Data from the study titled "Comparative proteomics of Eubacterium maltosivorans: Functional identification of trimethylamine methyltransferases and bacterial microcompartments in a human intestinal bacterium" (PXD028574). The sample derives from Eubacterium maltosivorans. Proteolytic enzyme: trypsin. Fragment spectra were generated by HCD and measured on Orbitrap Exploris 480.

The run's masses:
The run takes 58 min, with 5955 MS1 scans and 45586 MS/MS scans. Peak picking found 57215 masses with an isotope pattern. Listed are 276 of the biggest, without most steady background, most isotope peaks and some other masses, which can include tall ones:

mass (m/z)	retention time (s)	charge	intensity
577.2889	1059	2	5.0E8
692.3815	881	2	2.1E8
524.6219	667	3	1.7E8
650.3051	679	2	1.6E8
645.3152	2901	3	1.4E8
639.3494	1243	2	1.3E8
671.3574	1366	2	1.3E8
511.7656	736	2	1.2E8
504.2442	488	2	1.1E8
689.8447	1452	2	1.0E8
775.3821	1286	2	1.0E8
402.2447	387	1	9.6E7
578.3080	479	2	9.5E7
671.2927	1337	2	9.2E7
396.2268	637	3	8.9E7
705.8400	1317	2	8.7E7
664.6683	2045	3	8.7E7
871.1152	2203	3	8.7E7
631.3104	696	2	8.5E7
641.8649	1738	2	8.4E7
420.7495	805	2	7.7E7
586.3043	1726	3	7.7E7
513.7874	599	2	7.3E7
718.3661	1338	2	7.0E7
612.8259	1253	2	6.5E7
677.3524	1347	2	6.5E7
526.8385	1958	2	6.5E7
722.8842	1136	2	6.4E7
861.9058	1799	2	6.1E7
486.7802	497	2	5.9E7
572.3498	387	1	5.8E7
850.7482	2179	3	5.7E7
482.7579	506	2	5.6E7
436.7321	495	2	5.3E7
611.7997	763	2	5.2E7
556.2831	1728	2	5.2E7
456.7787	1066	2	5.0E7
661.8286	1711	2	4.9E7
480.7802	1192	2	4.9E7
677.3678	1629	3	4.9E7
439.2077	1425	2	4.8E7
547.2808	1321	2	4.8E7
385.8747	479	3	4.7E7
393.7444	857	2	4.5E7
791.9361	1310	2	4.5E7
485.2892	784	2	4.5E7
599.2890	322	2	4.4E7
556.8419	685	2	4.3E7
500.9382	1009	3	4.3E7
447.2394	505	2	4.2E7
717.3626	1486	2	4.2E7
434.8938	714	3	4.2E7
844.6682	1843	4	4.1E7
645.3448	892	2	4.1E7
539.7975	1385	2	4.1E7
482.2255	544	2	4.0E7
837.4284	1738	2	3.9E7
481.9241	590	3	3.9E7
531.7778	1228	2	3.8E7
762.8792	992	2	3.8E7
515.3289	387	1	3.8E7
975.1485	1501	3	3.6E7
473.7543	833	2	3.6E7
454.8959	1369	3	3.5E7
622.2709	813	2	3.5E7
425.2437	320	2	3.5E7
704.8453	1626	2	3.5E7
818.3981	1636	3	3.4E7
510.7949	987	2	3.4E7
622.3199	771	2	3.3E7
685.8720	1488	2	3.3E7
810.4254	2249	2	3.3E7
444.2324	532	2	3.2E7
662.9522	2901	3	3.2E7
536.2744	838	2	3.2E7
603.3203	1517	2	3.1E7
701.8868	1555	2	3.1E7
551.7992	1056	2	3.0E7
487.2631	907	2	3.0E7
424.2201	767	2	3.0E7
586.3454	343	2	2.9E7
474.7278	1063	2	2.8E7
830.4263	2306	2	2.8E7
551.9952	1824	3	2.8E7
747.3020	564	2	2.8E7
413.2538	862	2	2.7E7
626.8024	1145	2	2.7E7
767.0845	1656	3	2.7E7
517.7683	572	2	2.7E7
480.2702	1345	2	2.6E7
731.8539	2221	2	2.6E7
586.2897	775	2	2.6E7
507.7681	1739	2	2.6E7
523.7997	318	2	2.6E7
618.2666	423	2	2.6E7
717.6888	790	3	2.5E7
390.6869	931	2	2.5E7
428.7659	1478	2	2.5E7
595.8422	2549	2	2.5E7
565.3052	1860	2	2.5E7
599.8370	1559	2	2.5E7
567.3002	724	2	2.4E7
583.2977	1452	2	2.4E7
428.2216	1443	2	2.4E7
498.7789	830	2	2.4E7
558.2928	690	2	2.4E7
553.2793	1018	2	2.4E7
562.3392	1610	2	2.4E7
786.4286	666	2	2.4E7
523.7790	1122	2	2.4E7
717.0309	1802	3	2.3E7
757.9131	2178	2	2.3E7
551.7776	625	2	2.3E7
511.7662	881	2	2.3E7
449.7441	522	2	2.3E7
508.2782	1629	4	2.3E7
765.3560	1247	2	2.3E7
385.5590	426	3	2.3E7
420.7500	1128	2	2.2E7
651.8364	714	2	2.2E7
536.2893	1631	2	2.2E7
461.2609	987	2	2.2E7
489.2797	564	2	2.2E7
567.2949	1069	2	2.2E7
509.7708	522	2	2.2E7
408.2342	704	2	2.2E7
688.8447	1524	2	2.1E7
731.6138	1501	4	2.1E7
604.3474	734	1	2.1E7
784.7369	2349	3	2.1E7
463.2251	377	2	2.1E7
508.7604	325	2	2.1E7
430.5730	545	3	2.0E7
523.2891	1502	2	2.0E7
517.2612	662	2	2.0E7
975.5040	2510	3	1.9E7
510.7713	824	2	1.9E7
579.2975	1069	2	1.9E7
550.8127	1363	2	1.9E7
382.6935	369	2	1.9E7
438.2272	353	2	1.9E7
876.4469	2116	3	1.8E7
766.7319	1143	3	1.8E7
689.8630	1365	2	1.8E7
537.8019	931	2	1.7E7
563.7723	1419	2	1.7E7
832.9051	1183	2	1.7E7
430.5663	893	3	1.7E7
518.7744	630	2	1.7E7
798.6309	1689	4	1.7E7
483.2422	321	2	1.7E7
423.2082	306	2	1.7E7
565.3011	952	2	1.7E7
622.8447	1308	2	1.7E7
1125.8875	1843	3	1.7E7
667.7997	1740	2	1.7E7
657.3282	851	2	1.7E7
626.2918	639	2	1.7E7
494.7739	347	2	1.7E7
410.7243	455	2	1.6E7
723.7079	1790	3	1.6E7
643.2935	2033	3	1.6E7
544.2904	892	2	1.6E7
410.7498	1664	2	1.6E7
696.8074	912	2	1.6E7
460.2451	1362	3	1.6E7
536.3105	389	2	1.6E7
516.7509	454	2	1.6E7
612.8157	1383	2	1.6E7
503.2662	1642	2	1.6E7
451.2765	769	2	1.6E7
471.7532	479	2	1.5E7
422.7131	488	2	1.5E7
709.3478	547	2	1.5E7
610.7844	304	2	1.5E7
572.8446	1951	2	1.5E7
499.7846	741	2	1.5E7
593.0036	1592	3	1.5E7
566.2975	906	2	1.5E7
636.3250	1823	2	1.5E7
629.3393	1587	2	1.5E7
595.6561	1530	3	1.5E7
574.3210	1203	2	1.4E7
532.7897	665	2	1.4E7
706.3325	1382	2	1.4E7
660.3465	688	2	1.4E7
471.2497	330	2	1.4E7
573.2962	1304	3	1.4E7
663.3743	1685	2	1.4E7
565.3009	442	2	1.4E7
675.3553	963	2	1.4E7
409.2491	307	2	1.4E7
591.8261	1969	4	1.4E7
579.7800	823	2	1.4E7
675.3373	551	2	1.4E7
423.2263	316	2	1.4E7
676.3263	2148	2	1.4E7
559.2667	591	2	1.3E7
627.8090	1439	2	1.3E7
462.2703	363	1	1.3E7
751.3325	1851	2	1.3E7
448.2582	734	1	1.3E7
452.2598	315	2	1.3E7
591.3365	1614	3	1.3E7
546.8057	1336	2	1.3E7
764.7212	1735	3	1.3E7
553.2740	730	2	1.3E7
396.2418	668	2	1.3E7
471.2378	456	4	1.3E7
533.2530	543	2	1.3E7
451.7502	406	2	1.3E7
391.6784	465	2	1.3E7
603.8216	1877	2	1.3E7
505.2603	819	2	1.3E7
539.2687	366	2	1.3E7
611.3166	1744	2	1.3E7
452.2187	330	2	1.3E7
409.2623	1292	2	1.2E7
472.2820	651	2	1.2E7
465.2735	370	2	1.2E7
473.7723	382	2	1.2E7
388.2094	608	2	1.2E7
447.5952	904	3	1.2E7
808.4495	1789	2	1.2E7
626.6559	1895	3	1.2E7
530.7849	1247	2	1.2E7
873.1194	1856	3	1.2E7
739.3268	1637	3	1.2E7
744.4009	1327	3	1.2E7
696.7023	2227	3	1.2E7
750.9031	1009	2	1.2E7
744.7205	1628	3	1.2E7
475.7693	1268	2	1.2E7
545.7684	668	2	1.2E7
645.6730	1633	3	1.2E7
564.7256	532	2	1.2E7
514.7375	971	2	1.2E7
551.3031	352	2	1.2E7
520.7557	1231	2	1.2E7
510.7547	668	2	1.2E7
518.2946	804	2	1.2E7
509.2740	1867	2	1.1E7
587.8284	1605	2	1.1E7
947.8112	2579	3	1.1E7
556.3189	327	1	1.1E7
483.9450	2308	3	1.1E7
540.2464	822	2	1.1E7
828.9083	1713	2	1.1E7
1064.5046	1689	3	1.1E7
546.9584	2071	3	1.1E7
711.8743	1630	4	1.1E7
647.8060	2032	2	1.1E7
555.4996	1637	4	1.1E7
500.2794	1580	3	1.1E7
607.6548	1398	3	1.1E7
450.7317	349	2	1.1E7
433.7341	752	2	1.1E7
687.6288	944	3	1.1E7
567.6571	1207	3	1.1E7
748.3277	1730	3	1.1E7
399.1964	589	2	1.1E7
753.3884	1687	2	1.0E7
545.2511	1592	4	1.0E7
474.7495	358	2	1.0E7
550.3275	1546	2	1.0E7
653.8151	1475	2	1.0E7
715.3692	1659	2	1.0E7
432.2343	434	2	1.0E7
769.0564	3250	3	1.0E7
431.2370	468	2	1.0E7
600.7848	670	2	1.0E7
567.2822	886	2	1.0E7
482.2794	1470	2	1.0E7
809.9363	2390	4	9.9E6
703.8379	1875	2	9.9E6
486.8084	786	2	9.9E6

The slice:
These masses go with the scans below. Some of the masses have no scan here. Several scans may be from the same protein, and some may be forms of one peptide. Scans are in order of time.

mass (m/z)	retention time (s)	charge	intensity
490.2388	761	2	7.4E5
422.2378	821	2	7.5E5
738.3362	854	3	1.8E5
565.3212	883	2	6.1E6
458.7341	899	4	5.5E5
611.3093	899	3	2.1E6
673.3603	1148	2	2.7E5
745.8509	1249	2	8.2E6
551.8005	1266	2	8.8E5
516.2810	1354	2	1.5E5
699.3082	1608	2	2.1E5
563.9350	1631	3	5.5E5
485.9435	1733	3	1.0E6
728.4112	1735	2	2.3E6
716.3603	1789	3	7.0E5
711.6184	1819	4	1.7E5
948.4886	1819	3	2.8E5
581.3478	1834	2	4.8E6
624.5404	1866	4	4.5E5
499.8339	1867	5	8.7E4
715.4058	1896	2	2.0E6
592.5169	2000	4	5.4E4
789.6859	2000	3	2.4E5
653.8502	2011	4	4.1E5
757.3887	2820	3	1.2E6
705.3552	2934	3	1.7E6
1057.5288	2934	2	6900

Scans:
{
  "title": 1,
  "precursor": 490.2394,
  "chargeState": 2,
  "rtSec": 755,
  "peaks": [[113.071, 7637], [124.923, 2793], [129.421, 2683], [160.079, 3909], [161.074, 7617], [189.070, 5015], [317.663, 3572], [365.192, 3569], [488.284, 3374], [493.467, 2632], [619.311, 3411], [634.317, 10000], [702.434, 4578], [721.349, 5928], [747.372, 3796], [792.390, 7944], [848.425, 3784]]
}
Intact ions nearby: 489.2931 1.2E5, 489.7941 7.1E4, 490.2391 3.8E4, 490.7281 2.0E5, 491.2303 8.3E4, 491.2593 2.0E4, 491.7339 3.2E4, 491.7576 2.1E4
Ion assignments: 365.19 y(6)-H2O²⁺, 488.28 y(4), 619.31 y(5), 747.37 y(6), 848.43 y(7)
Peptide: MTQMLEAR [almost certain, 99%]
From: Phosphomethylpyrimidine synthase (CPZ25_011280, A0A4V1GM33)

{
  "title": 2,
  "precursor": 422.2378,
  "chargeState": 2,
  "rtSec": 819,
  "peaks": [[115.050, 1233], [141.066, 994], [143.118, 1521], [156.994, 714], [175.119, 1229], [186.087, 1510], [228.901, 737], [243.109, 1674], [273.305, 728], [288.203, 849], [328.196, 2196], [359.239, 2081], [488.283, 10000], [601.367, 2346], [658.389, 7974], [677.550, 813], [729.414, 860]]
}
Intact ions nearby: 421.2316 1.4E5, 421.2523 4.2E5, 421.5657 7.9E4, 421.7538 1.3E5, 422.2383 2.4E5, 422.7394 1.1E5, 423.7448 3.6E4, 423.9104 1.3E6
Ion assignments: 115.05 b(2), 175.12 y(1), 186.09 b(3), 243.11 b(4), 288.20 y(2), 359.24 y(3), 488.28 y(4), 601.37 y(5), 658.39 y(6)
Peptide: GGAGIEALR [almost certain, 99%]
From: Small ribosomal subunit protein uS3 (rpsC, A0A4P9C8C9)

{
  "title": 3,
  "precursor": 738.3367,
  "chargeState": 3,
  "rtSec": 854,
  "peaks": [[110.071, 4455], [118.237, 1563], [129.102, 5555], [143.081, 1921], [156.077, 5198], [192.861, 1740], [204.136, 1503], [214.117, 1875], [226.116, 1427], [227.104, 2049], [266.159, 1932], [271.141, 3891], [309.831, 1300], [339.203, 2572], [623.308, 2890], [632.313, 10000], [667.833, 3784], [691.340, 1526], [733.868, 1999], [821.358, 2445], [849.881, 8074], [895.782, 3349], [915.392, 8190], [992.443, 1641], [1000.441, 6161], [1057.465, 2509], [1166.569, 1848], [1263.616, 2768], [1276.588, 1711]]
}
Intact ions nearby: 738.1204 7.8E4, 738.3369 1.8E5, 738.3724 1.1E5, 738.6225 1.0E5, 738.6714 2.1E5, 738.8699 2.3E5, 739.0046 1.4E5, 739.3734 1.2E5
Ion assignments: 129.10 y(1)-H2O, 214.12 b(2), 271.14 b(3), 821.36 y(14)²⁺, 849.88 y(15)²⁺, 915.39 y(16)²⁺, 1000.44 y(18)²⁺, 1057.47 y(19)²⁺
Peptide: VNGLMGTSSDRNDMEMEAKK [highly likely, 90%]
From: Phosphomethylpyrimidine synthase (CPZ25_011280, A0A4V1GM33)

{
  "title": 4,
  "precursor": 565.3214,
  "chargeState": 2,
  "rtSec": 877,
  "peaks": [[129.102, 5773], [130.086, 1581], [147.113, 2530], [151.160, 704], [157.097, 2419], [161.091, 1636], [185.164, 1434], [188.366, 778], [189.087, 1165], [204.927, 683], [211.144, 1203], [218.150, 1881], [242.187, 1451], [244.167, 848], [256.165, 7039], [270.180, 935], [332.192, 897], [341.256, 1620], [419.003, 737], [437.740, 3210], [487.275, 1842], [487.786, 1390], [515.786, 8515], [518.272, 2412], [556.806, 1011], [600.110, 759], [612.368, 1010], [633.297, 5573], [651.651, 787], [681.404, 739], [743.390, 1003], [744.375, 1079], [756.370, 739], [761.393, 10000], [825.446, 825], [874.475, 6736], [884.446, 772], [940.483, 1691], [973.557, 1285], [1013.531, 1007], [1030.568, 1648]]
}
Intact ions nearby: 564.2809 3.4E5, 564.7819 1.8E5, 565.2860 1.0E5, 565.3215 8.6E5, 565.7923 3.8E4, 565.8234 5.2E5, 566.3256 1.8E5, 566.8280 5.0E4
Ion assignments: 129.10 a(2), 130.09 y(1)-NH3, 147.11 y(1), 157.10 b(2), 218.15 y(2), 242.19 IK internal, 256.17 b(3), 270.18 GVI internal, 332.19 y(3), 341.26 VIK internal, 437.74 y(7)²⁺, 487.28 y(8)²⁺, 515.79 y(9)²⁺, 518.27 y(4), 556.81 precursor-NH3²⁺, 612.37 b(6), 633.30 y(5), 743.39 y(6)-H2O, 744.38 y(6)-NH3, 761.39 y(6), 874.48 y(7), 973.56 y(8), 1013.53 y(9)-NH3, 1030.57 y(9)
Peptide: VGVIKDWNAK [almost certain, 99%]
From: Small ribosomal subunit protein uS3 (rpsC, A0A4P9C8C9)

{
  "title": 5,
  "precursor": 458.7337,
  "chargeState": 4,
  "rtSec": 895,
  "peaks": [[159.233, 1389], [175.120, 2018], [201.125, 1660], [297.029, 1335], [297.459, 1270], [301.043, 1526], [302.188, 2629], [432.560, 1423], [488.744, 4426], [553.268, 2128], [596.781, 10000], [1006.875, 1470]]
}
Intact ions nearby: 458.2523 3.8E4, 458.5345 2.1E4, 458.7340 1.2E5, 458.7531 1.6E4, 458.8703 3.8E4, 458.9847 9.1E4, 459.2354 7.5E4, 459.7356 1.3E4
Ion assignments: 175.12 y(1), 302.19 y(5)²⁺, 488.74 y(8)²⁺, 553.27 y(9)²⁺, 596.78 y(10)²⁺
Peptide: ENILAVSEEEDSRGKR [highly likely, 90%]
From: Small ribosomal subunit protein uS3 (rpsC, A0A4P9C8C9)

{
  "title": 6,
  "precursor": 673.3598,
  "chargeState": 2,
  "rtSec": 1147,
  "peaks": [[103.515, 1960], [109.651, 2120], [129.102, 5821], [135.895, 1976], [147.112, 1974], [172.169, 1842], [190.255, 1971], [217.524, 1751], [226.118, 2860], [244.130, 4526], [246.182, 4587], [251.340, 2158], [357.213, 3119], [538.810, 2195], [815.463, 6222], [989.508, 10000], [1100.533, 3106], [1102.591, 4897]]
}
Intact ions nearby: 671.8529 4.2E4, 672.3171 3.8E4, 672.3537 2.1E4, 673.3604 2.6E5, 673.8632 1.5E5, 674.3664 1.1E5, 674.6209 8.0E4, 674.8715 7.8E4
Ion assignments: 129.10 y(1)-H2O, 147.11 y(1), 226.12 b(2)-H2O, 244.13 b(2), 246.18 y(2), 357.21 b(3), 815.46 y(9), 989.51 y(10), 1100.53 b(11), 1102.59 y(11)
Peptide: DKIC[Propionamide]GIGGGLDVK [about even, 40%]
From: Phosphomethylpyrimidine synthase (CPZ25_011280, A0A4V1GM33), if the peptide is right

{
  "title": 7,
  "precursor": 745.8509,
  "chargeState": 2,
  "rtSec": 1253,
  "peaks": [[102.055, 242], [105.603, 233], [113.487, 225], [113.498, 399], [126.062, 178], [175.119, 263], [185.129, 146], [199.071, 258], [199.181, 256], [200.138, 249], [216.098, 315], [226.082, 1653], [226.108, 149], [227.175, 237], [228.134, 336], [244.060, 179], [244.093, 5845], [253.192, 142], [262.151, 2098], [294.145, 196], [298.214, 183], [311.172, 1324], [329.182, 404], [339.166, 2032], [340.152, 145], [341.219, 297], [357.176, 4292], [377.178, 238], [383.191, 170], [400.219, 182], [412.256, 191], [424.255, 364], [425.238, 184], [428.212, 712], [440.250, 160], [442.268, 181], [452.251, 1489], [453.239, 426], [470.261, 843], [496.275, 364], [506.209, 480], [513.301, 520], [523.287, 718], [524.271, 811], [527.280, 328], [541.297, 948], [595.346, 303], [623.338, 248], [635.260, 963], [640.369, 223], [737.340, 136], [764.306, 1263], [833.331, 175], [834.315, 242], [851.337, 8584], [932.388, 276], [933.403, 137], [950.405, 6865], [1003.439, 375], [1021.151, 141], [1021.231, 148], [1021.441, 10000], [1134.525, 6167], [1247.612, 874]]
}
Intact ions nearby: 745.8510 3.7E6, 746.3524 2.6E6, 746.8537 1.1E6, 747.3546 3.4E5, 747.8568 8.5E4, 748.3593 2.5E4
Ion assignments: 102.06 a(1), 175.12 y(1), 185.13 LA internal, 199.18 IL-CO internal, 200.14 NI-CO internal, 216.10 a(2), 226.08 b(2)-H2O, 227.18 IL internal, 228.13 NI internal, 244.09 b(2), 262.15 y(2), 298.21 ILA internal, 329.18 a(3), 339.17 b(3)-H2O, 340.15 b(3)-NH3, 341.22 NIL internal, 357.18 b(3), 377.18 y(3), 412.26 NILA internal, 442.27 a(4), 452.25 b(4)-H2O, 470.26 b(4), 513.30 a(5), 523.29 b(5)-H2O, 524.27 b(5)-NH3, 541.30 b(5), 623.34 b(6)-NH3, 635.26 y(5), 640.37 b(6), 737.34 precursor-NH3²⁺, 764.31 y(6), 833.33 y(7)-H2O, 834.32 y(7)-NH3, 851.34 y(7), 932.39 y(8)-H2O, 950.41 y(8), 1003.44 y(9)-H2O, 1021.44 y(9), 1134.53 y(10), 1247.61 y(11)
Peptide: ENILAVSEEEDSR [almost certain, 99%]
From: Small ribosomal subunit protein uS3 (rpsC, A0A4P9C8C9)

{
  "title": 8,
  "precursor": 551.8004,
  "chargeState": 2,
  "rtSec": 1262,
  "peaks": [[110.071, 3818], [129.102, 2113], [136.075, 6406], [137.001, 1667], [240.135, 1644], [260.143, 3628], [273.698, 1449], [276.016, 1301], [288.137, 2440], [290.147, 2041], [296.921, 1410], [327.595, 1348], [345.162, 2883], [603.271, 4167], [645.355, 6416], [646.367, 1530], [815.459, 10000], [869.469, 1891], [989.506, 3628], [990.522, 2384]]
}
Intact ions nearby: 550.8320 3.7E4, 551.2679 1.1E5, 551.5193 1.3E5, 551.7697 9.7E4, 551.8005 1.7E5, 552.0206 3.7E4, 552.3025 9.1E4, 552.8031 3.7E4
Ion assignments: 129.10 y(1)-H2O, 260.14 a(2), 288.14 b(2), 345.16 b(3), 645.36 y(7), 815.46 y(9), 989.51 y(10)
Peptide: IC[Propionamide]GIGGGLDVK [about even, 40%]
From: Phosphomethylpyrimidine synthase (CPZ25_011280, A0A4V1GM33), if the peptide is right

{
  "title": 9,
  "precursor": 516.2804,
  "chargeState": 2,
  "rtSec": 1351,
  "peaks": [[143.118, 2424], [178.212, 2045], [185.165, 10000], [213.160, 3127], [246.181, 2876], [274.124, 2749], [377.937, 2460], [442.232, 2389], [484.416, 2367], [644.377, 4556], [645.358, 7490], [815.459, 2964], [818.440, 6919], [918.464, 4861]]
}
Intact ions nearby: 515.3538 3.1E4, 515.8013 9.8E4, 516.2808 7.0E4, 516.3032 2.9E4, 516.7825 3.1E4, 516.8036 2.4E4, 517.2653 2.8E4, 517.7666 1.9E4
Ion assignments: 246.18 y(2), 274.12 b(3), 645.36 y(7), 815.46 y(9), 918.46 y(10)
Peptide: ICGIGGGLDVK [almost certain, 99%]
From: Phosphomethylpyrimidine synthase (CPZ25_011280, A0A4V1GM33)

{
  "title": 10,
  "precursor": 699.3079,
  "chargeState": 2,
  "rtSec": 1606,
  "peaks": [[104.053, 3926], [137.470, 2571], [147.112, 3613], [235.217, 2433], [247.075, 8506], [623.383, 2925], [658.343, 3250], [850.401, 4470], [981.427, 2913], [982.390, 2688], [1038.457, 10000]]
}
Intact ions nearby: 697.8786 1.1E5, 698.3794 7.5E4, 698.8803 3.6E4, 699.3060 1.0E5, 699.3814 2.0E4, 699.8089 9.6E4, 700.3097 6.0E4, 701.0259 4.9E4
Ion assignments: 104.05 M immonium, 147.11 y(1), 247.08 b(2), 850.40 y(8), 981.43 y(9), 1038.46 y(10)
Peptide: MDIGMDTGDMLAK [highly likely, 90%]
From: Methionyl-tRNA formyltransferase (fmt, A0A4V1GLU7)

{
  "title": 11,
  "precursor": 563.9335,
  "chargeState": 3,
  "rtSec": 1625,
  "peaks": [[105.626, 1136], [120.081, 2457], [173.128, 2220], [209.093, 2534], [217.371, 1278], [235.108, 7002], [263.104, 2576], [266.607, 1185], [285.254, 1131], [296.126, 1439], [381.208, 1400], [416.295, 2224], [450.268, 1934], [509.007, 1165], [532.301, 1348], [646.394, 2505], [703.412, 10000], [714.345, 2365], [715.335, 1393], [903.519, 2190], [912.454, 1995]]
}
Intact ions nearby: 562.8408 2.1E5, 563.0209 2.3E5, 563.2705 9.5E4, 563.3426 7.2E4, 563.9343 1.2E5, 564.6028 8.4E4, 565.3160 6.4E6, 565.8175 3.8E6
Ion assignments: 120.08 F immonium, 235.11 a(2), 263.10 b(2), 416.30 y(3), 714.35 y(12)²⁺, 912.45 y(7)
Peptide: DFADCLIEDHDIRK [about even, 60%]
From: Small ribosomal subunit protein uS3 (rpsC, A0A4P9C8C9), if the peptide is right

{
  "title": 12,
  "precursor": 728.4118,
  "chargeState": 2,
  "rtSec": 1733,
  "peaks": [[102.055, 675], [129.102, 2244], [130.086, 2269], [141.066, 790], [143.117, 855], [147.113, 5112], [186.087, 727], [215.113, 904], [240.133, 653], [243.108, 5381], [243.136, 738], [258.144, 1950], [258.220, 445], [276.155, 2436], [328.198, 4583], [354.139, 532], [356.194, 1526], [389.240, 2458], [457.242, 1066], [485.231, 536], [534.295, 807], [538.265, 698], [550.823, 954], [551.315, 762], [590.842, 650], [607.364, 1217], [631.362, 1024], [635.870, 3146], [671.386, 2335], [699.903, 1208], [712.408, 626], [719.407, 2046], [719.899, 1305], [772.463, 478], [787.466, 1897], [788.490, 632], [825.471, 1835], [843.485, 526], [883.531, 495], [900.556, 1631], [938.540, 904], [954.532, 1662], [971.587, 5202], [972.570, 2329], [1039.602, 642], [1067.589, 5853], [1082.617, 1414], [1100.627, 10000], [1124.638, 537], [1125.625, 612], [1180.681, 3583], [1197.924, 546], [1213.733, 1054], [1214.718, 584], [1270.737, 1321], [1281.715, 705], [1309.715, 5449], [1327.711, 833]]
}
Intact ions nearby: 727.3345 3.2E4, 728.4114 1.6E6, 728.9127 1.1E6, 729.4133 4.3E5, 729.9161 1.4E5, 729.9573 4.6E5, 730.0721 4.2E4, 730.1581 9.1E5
Relative to scan 2, the neutral mass is about 612.35 Da heavier. Shared peaks include that scan's b(3) and b(4). Moved by the same mass: that scan's y(1) to 787.47 (y(6) here), y(2) to 900.56 (y(7) here), y(3) to 971.59 (y(8) here), y(4) to 1100.63 (y(9) here), y(5) to 1213.73 (y(10) here).
Ion assignments: 102.06 E immonium, 129.10 y(1)-H2O, 130.09 y(1)-NH3, 147.11 y(1), 186.09 b(3), 215.11 a(4), 243.11 b(4), 243.14 IE internal, 258.14 y(2)-H2O, 276.16 y(2), 328.20 a(5), 356.19 b(5), 389.24 y(3), 457.24 a(6), 485.23 b(6), 534.30 b(11)²⁺, 538.27 b(7)-H2O, 550.82 y(9)²⁺, 590.84 b(12)²⁺, 607.36 y(10)²⁺, 631.36 y(5), 635.87 y(11)²⁺, 671.39 y(12)²⁺, 699.90 y(13)²⁺, 719.41 precursor-H2O²⁺, 719.90 precursor-NH3²⁺, 787.47 y(6), 825.47 b(9), 883.53 y(7)-NH3, 900.56 y(7), 938.54 b(10), 971.59 y(8), 1067.59 b(11), 1082.62 y(9)-H2O, 1100.63 y(9), 1180.68 b(12), 1213.73 y(10), 1270.74 y(11), 1281.72 a(13), 1309.72 b(13)
Peptide: GGAGIEALRLELEK [almost certain, 99%]
From: Small ribosomal subunit protein uS3 (rpsC, A0A4P9C8C9)

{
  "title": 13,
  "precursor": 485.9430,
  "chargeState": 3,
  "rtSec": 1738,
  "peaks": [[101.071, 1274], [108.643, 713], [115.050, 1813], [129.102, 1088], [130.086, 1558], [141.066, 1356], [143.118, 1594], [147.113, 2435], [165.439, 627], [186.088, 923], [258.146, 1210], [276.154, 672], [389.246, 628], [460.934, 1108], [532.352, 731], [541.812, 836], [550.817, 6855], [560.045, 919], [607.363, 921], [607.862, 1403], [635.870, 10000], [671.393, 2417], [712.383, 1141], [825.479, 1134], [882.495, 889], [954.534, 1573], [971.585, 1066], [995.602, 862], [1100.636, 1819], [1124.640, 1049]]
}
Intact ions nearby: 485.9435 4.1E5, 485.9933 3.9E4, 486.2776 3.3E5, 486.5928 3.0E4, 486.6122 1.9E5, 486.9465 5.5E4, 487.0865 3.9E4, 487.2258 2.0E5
The same neutral mass as scan 12, at another charge and at about the same time. Shared peaks include that scan's y(2), y(3), y(8), y(9), y(9)²⁺, y(10)²⁺, y(11)²⁺ and y(12)²⁺.
Ion assignments: 115.05 b(2), 129.10 y(1)-H2O, 130.09 y(1)-NH3, 147.11 y(1), 186.09 b(3), 258.15 y(2)-H2O, 276.15 y(2), 389.25 y(3), 541.81 y(9)-H2O²⁺, 550.82 y(9)²⁺, 607.36 y(10)²⁺, 635.87 y(11)²⁺, 671.39 y(12)²⁺, 971.59 y(8), 1100.64 y(9)
Peptide: GGAGIEALRLELEK [almost certain, 99%]
From: Small ribosomal subunit protein uS3 (rpsC, A0A4P9C8C9)

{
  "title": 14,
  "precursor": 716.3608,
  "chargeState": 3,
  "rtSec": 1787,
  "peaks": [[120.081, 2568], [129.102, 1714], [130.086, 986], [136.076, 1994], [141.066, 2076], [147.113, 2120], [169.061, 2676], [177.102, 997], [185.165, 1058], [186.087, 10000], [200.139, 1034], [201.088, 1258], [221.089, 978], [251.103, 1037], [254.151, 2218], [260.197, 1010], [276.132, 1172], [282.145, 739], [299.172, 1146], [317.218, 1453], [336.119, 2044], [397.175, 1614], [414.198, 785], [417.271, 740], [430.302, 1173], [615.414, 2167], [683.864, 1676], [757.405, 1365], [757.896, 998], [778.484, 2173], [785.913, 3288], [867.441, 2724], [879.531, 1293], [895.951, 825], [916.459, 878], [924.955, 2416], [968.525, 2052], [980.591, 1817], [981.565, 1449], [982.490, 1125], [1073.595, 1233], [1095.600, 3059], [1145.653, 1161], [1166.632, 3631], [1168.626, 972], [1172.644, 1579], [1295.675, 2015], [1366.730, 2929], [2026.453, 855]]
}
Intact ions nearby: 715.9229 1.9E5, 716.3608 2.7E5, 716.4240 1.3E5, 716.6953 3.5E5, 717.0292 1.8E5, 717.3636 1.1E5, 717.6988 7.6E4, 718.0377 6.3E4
Ion assignments: 120.08 F immonium, 129.10 y(1)-H2O, 130.09 y(1)-NH3, 136.08 Y immonium, 147.11 y(1), 169.06 b(2)-NH3, 186.09 b(2), 201.09 AE internal, 260.20 y(2), 276.13 GFA internal, 282.15 b(3)-NH3, 299.17 b(3), 317.22 y(3), 336.12 DYG internal, 397.18 b(4)-NH3, 414.20 b(4), 430.30 y(4), 615.41 y(6), 683.86 y(13)²⁺, 757.41 y(14)²⁺, 778.48 y(7), 785.91 y(15)²⁺, 867.44 y(16)²⁺, 879.53 y(8), 924.96 y(17)²⁺, 980.59 y(9), 1095.60 y(10), 1166.63 y(11), 1295.68 y(12), 1366.73 y(13)
Peptide: ANIDYGFAEADTTYGKLGIK [almost certain, 99%]
From: Small ribosomal subunit protein uS3 (rpsC, A0A4P9C8C9)

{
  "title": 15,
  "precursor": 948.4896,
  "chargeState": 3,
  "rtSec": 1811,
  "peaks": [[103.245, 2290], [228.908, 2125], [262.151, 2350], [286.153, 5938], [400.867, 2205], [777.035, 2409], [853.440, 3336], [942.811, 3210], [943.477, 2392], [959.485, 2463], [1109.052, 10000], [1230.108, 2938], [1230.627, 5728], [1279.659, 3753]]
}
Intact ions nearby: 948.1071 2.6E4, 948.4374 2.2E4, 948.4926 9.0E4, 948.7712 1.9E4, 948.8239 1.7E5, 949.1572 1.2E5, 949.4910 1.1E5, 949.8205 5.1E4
Ion assignments: 262.15 y(2), 286.15 b(2), 853.44 y(23)³⁺, 942.81 precursor-NH3³⁺, 959.49 y(17)²⁺, 1109.05 y(20)²⁺, 1230.11 y(22)²⁺, 1279.66 y(23)²⁺
Peptide: VWVNKGEILTGRENILAVSEEEDSR [about even, 60%]
From: Small ribosomal subunit protein uS3 (rpsC, A0A4P9C8C9), if the peptide is right

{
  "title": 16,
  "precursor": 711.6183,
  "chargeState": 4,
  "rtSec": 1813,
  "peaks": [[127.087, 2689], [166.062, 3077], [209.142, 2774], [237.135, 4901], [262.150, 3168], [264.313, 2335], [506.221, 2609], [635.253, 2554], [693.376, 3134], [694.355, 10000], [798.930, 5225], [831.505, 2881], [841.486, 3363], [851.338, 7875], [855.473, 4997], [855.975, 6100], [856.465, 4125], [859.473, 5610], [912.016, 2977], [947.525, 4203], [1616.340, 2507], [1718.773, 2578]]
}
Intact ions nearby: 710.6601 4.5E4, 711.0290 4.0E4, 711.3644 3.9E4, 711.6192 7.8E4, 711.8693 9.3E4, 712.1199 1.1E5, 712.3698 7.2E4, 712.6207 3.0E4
Relative to scan 7, this peptide measures about 1352.76 Da heavier. The peaks in common include scan 7's y(2), y(5) and y(7).
Ion assignments: 262.15 y(2), 506.22 y(4), 635.25 y(5), 798.93 b(14)²⁺, 851.34 y(7), 855.47 b(15)²⁺, 855.98 b(15)²⁺ M+1, 912.02 b(16)²⁺, 947.53 b(17)²⁺
Peptide: VWVNKGEILTGRENILAVSEEEDSR [highly likely, 90%]
From: Small ribosomal subunit protein uS3 (rpsC, A0A4P9C8C9)

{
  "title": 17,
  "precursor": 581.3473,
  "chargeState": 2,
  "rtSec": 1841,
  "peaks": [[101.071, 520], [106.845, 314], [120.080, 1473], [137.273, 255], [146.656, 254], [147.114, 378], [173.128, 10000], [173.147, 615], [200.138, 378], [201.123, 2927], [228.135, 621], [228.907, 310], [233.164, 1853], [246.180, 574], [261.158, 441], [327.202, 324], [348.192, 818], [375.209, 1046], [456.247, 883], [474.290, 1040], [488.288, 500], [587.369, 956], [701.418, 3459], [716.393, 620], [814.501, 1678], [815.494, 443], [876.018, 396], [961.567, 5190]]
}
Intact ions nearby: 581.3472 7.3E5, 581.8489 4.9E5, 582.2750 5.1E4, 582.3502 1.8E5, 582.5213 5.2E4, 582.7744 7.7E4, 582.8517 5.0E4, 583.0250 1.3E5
Ion assignments: 120.08 F immonium, 147.11 y(1), 173.13 a(2), 200.14 IN-CO internal, 201.12 b(2), 228.14 IN internal, 233.16 FI-CO internal, 246.18 y(2), 261.16 FI internal, 327.20 NIV internal, 348.19 b(3), 456.25 NIVE internal, 474.29 y(4), 488.29 FINI internal, 587.37 y(5), 701.42 y(6), 814.50 y(7), 961.57 y(8)
Peptide: TVFINIVEVK [almost certain, 99%]
From: Small ribosomal subunit protein uS3 (rpsC, A0A4P9C8C9)

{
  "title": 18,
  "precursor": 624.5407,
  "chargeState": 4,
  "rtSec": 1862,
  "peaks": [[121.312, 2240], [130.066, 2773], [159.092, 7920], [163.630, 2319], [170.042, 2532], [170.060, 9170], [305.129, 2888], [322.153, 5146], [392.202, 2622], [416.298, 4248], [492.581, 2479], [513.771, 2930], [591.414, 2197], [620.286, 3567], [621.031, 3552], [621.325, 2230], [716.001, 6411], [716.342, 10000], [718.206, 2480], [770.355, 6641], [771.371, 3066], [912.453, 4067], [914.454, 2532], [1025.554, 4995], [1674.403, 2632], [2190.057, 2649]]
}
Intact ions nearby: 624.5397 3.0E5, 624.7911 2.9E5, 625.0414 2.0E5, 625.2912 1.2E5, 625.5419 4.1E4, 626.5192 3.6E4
Ion assignments: 159.09 W immonium, 322.15 a(2), 392.20 y(6)²⁺, 416.30 y(3), 620.29 precursor-NH3⁴⁺, 621.33 y(10)²⁺, 716.00 y(18)³⁺, 716.34 y(18)³⁺ M+1, 770.36 y(19)³⁺, 912.45 y(7), 914.45 y(15)-H2O²⁺, 1025.55 y(8)
Peptide: WYANDRDFADCLIEDHDIRK [highly likely, 90%]
From: Small ribosomal subunit protein uS3 (rpsC, A0A4P9C8C9)

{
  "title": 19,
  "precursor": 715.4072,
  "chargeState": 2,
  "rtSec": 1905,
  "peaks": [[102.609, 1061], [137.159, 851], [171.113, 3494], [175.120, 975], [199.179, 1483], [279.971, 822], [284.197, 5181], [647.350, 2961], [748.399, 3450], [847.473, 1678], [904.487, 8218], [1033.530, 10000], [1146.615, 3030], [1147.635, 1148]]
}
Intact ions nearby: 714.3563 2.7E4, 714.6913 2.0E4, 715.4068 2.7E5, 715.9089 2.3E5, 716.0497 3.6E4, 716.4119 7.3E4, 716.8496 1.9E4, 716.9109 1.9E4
Ion assignments: 171.11 b(2), 175.12 y(1), 284.20 b(3), 647.35 y(5), 748.40 y(6), 847.47 y(7), 904.49 y(8), 1033.53 y(9), 1146.62 y(10)
Peptide: VALIEGVTPEFVR [almost certain, 99%]
From: Phosphomethylpyrimidine synthase (CPZ25_011280, A0A4V1GM33)

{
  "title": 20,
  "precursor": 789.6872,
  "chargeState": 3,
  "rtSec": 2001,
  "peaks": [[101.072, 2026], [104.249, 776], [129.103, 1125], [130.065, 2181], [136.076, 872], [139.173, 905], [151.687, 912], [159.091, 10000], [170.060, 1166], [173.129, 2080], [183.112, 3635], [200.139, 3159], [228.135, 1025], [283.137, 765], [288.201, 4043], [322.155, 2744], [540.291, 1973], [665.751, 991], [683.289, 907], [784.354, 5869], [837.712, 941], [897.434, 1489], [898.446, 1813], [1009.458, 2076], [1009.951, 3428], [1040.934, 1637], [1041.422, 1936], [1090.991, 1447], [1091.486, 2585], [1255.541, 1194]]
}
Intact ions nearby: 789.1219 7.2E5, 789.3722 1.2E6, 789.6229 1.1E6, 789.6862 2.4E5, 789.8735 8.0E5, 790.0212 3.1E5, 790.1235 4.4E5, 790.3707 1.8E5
Ion assignments: 136.08 Y immonium, 159.09 W immonium, 288.20 y(2), 322.16 a(2), 540.29 y(4), 784.35 y(6), 897.43 y(7), 1009.46 y(17)²⁺, 1009.95 y(17)²⁺ M+1, 1090.99 y(18)²⁺, 1091.49 y(18)²⁺ M+1
Peptide: WYANDRDFADCLIEDHDIR [highly likely, 90%]
From: Small ribosomal subunit protein uS3 (rpsC, A0A4P9C8C9)

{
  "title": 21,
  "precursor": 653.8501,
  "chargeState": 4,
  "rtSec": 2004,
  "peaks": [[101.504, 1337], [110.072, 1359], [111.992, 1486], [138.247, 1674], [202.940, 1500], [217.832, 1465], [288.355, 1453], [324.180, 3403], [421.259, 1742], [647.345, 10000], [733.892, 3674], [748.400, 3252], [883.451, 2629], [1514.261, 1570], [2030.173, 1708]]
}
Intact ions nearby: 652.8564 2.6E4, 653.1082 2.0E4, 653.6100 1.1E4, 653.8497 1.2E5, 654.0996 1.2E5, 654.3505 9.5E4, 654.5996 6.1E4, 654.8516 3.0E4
Ion assignments: 110.07 H immonium, 324.18 y(5)²⁺, 421.26 y(3), 647.35 y(5), 733.89 b(13)²⁺, 748.40 y(6), 883.45 b(16)²⁺
Peptide: KGHITEEMEKVALIEGVTPEFVR [about even, 60%]
From: Phosphomethylpyrimidine synthase (CPZ25_011280, A0A4V1GM33), if the peptide is right

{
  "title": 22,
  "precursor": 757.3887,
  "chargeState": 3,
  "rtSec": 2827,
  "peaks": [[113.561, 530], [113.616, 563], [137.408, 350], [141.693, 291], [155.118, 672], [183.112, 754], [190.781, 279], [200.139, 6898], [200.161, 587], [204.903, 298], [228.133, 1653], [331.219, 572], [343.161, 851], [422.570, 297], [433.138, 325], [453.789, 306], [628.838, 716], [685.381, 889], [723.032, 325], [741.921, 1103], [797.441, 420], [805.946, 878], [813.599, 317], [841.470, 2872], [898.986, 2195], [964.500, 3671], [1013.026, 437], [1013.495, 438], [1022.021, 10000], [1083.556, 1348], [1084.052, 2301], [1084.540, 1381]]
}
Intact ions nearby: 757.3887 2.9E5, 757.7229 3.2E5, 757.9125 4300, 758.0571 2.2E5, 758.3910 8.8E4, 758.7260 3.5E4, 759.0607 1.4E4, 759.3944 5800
Ion assignments: 200.14 a(2), 228.13 b(2), 331.22 y(2), 343.16 b(3), 433.14 DMDA internal, 628.84 y(11)²⁺, 685.38 y(12)²⁺, 741.92 y(13)²⁺, 797.44 y(14)-NH3²⁺, 805.95 y(14)²⁺, 841.47 y(15)²⁺, 898.99 y(16)²⁺, 964.50 y(17)²⁺, 1013.03 y(18)-H2O²⁺, 1013.50 y(18)-NH3²⁺, 1022.02 y(18)²⁺
Peptide: NIDMDAQLIAENIAGQLERR [highly likely, 90%]
From: Small ribosomal subunit protein uS3 (rpsC, A0A4P9C8C9)

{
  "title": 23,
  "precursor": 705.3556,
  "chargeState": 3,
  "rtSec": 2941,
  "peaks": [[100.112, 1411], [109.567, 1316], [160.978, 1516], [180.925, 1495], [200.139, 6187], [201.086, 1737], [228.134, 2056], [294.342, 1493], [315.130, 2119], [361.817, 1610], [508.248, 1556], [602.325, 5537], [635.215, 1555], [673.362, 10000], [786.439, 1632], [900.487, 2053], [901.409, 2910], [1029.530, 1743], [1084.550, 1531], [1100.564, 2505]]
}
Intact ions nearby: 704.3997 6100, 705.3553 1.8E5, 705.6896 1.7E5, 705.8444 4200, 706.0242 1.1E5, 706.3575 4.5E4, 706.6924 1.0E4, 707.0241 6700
Ion assignments: 200.14 a(2), 201.09 AE internal, 228.13 b(2), 315.13 DAQ internal, 602.33 y(5), 673.36 y(6), 786.44 y(7), 900.49 y(8), 901.41 b(8), 1029.53 y(9), 1100.56 y(10)
Peptide: NIDMDAQLIAENIAGQLER [highly likely, 90%]
From: Small ribosomal subunit protein uS3 (rpsC, A0A4P9C8C9)

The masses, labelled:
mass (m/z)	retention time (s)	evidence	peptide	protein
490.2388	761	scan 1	MTQMLEAR	Phosphomethylpyrimidine synthase (A0A4V1GM33)
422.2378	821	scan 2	GGAGIEALR	rpsC
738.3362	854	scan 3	VNGLMGTSSDRNDMEMEAKK	Phosphomethylpyrimidine synthase (A0A4V1GM33)
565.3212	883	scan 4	VGVIKDWNAK	rpsC
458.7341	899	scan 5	ENILAVSEEEDSRGKR	rpsC
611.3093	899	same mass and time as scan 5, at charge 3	ENILAVSEEEDSRGKR	rpsC
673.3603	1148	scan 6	DKIC[Propionamide]GIGGGLDVK (only a guess)	Phosphomethylpyrimidine synthase (A0A4V1GM33), if the peptide is right
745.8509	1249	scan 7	ENILAVSEEEDSR	rpsC
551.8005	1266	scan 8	IC[Propionamide]GIGGGLDVK (only a guess)	Phosphomethylpyrimidine synthase (A0A4V1GM33), if the peptide is right
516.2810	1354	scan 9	ICGIGGGLDVK	Phosphomethylpyrimidine synthase (A0A4V1GM33)
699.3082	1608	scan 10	MDIGMDTGDMLAK	fmt
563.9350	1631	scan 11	DFADCLIEDHDIRK (uncertain)	rpsC, if the peptide is right
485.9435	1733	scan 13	GGAGIEALRLELEK	rpsC
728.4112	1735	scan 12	GGAGIEALRLELEK	rpsC
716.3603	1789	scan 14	ANIDYGFAEADTTYGKLGIK	rpsC
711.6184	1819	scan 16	VWVNKGEILTGRENILAVSEEEDSR	rpsC
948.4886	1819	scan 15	VWVNKGEILTGRENILAVSEEEDSR (uncertain)	rpsC, if the peptide is right
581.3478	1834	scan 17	TVFINIVEVK	rpsC
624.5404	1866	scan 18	WYANDRDFADCLIEDHDIRK	rpsC
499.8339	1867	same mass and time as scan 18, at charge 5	WYANDRDFADCLIEDHDIRK	rpsC
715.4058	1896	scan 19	VALIEGVTPEFVR	Phosphomethylpyrimidine synthase (A0A4V1GM33)
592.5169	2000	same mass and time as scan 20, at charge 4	WYANDRDFADCLIEDHDIR	rpsC
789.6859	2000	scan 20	WYANDRDFADCLIEDHDIR	rpsC
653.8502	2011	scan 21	KGHITEEMEKVALIEGVTPEFVR (uncertain)	Phosphomethylpyrimidine synthase (A0A4V1GM33), if the peptide is right
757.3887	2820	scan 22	NIDMDAQLIAENIAGQLERR	rpsC
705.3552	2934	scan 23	NIDMDAQLIAENIAGQLER	rpsC
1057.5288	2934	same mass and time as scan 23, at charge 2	NIDMDAQLIAENIAGQLER	rpsC

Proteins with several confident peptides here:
- Scans 1, 3, 9 and 19: 4 peptides of Phosphomethylpyrimidine synthase (CPZ25_011280, A0A4V1GM33). These scans cover residues 1-8, 19-31 and 52-82 of its 427 residues. Scans 6, 8 and 21 may belong here too.
- Scans 2, 4, 5, 7, 12, 13, 14, 16, 17, 18, 20, 22 and 23: 12 peptides of Small ribosomal subunit protein uS3 (rpsC, A0A4P9C8C9). These scans cover residues 12-41, 80-93, 98-127 and 180-227 of its 240 residues. Scans 11 and 15 may belong here too.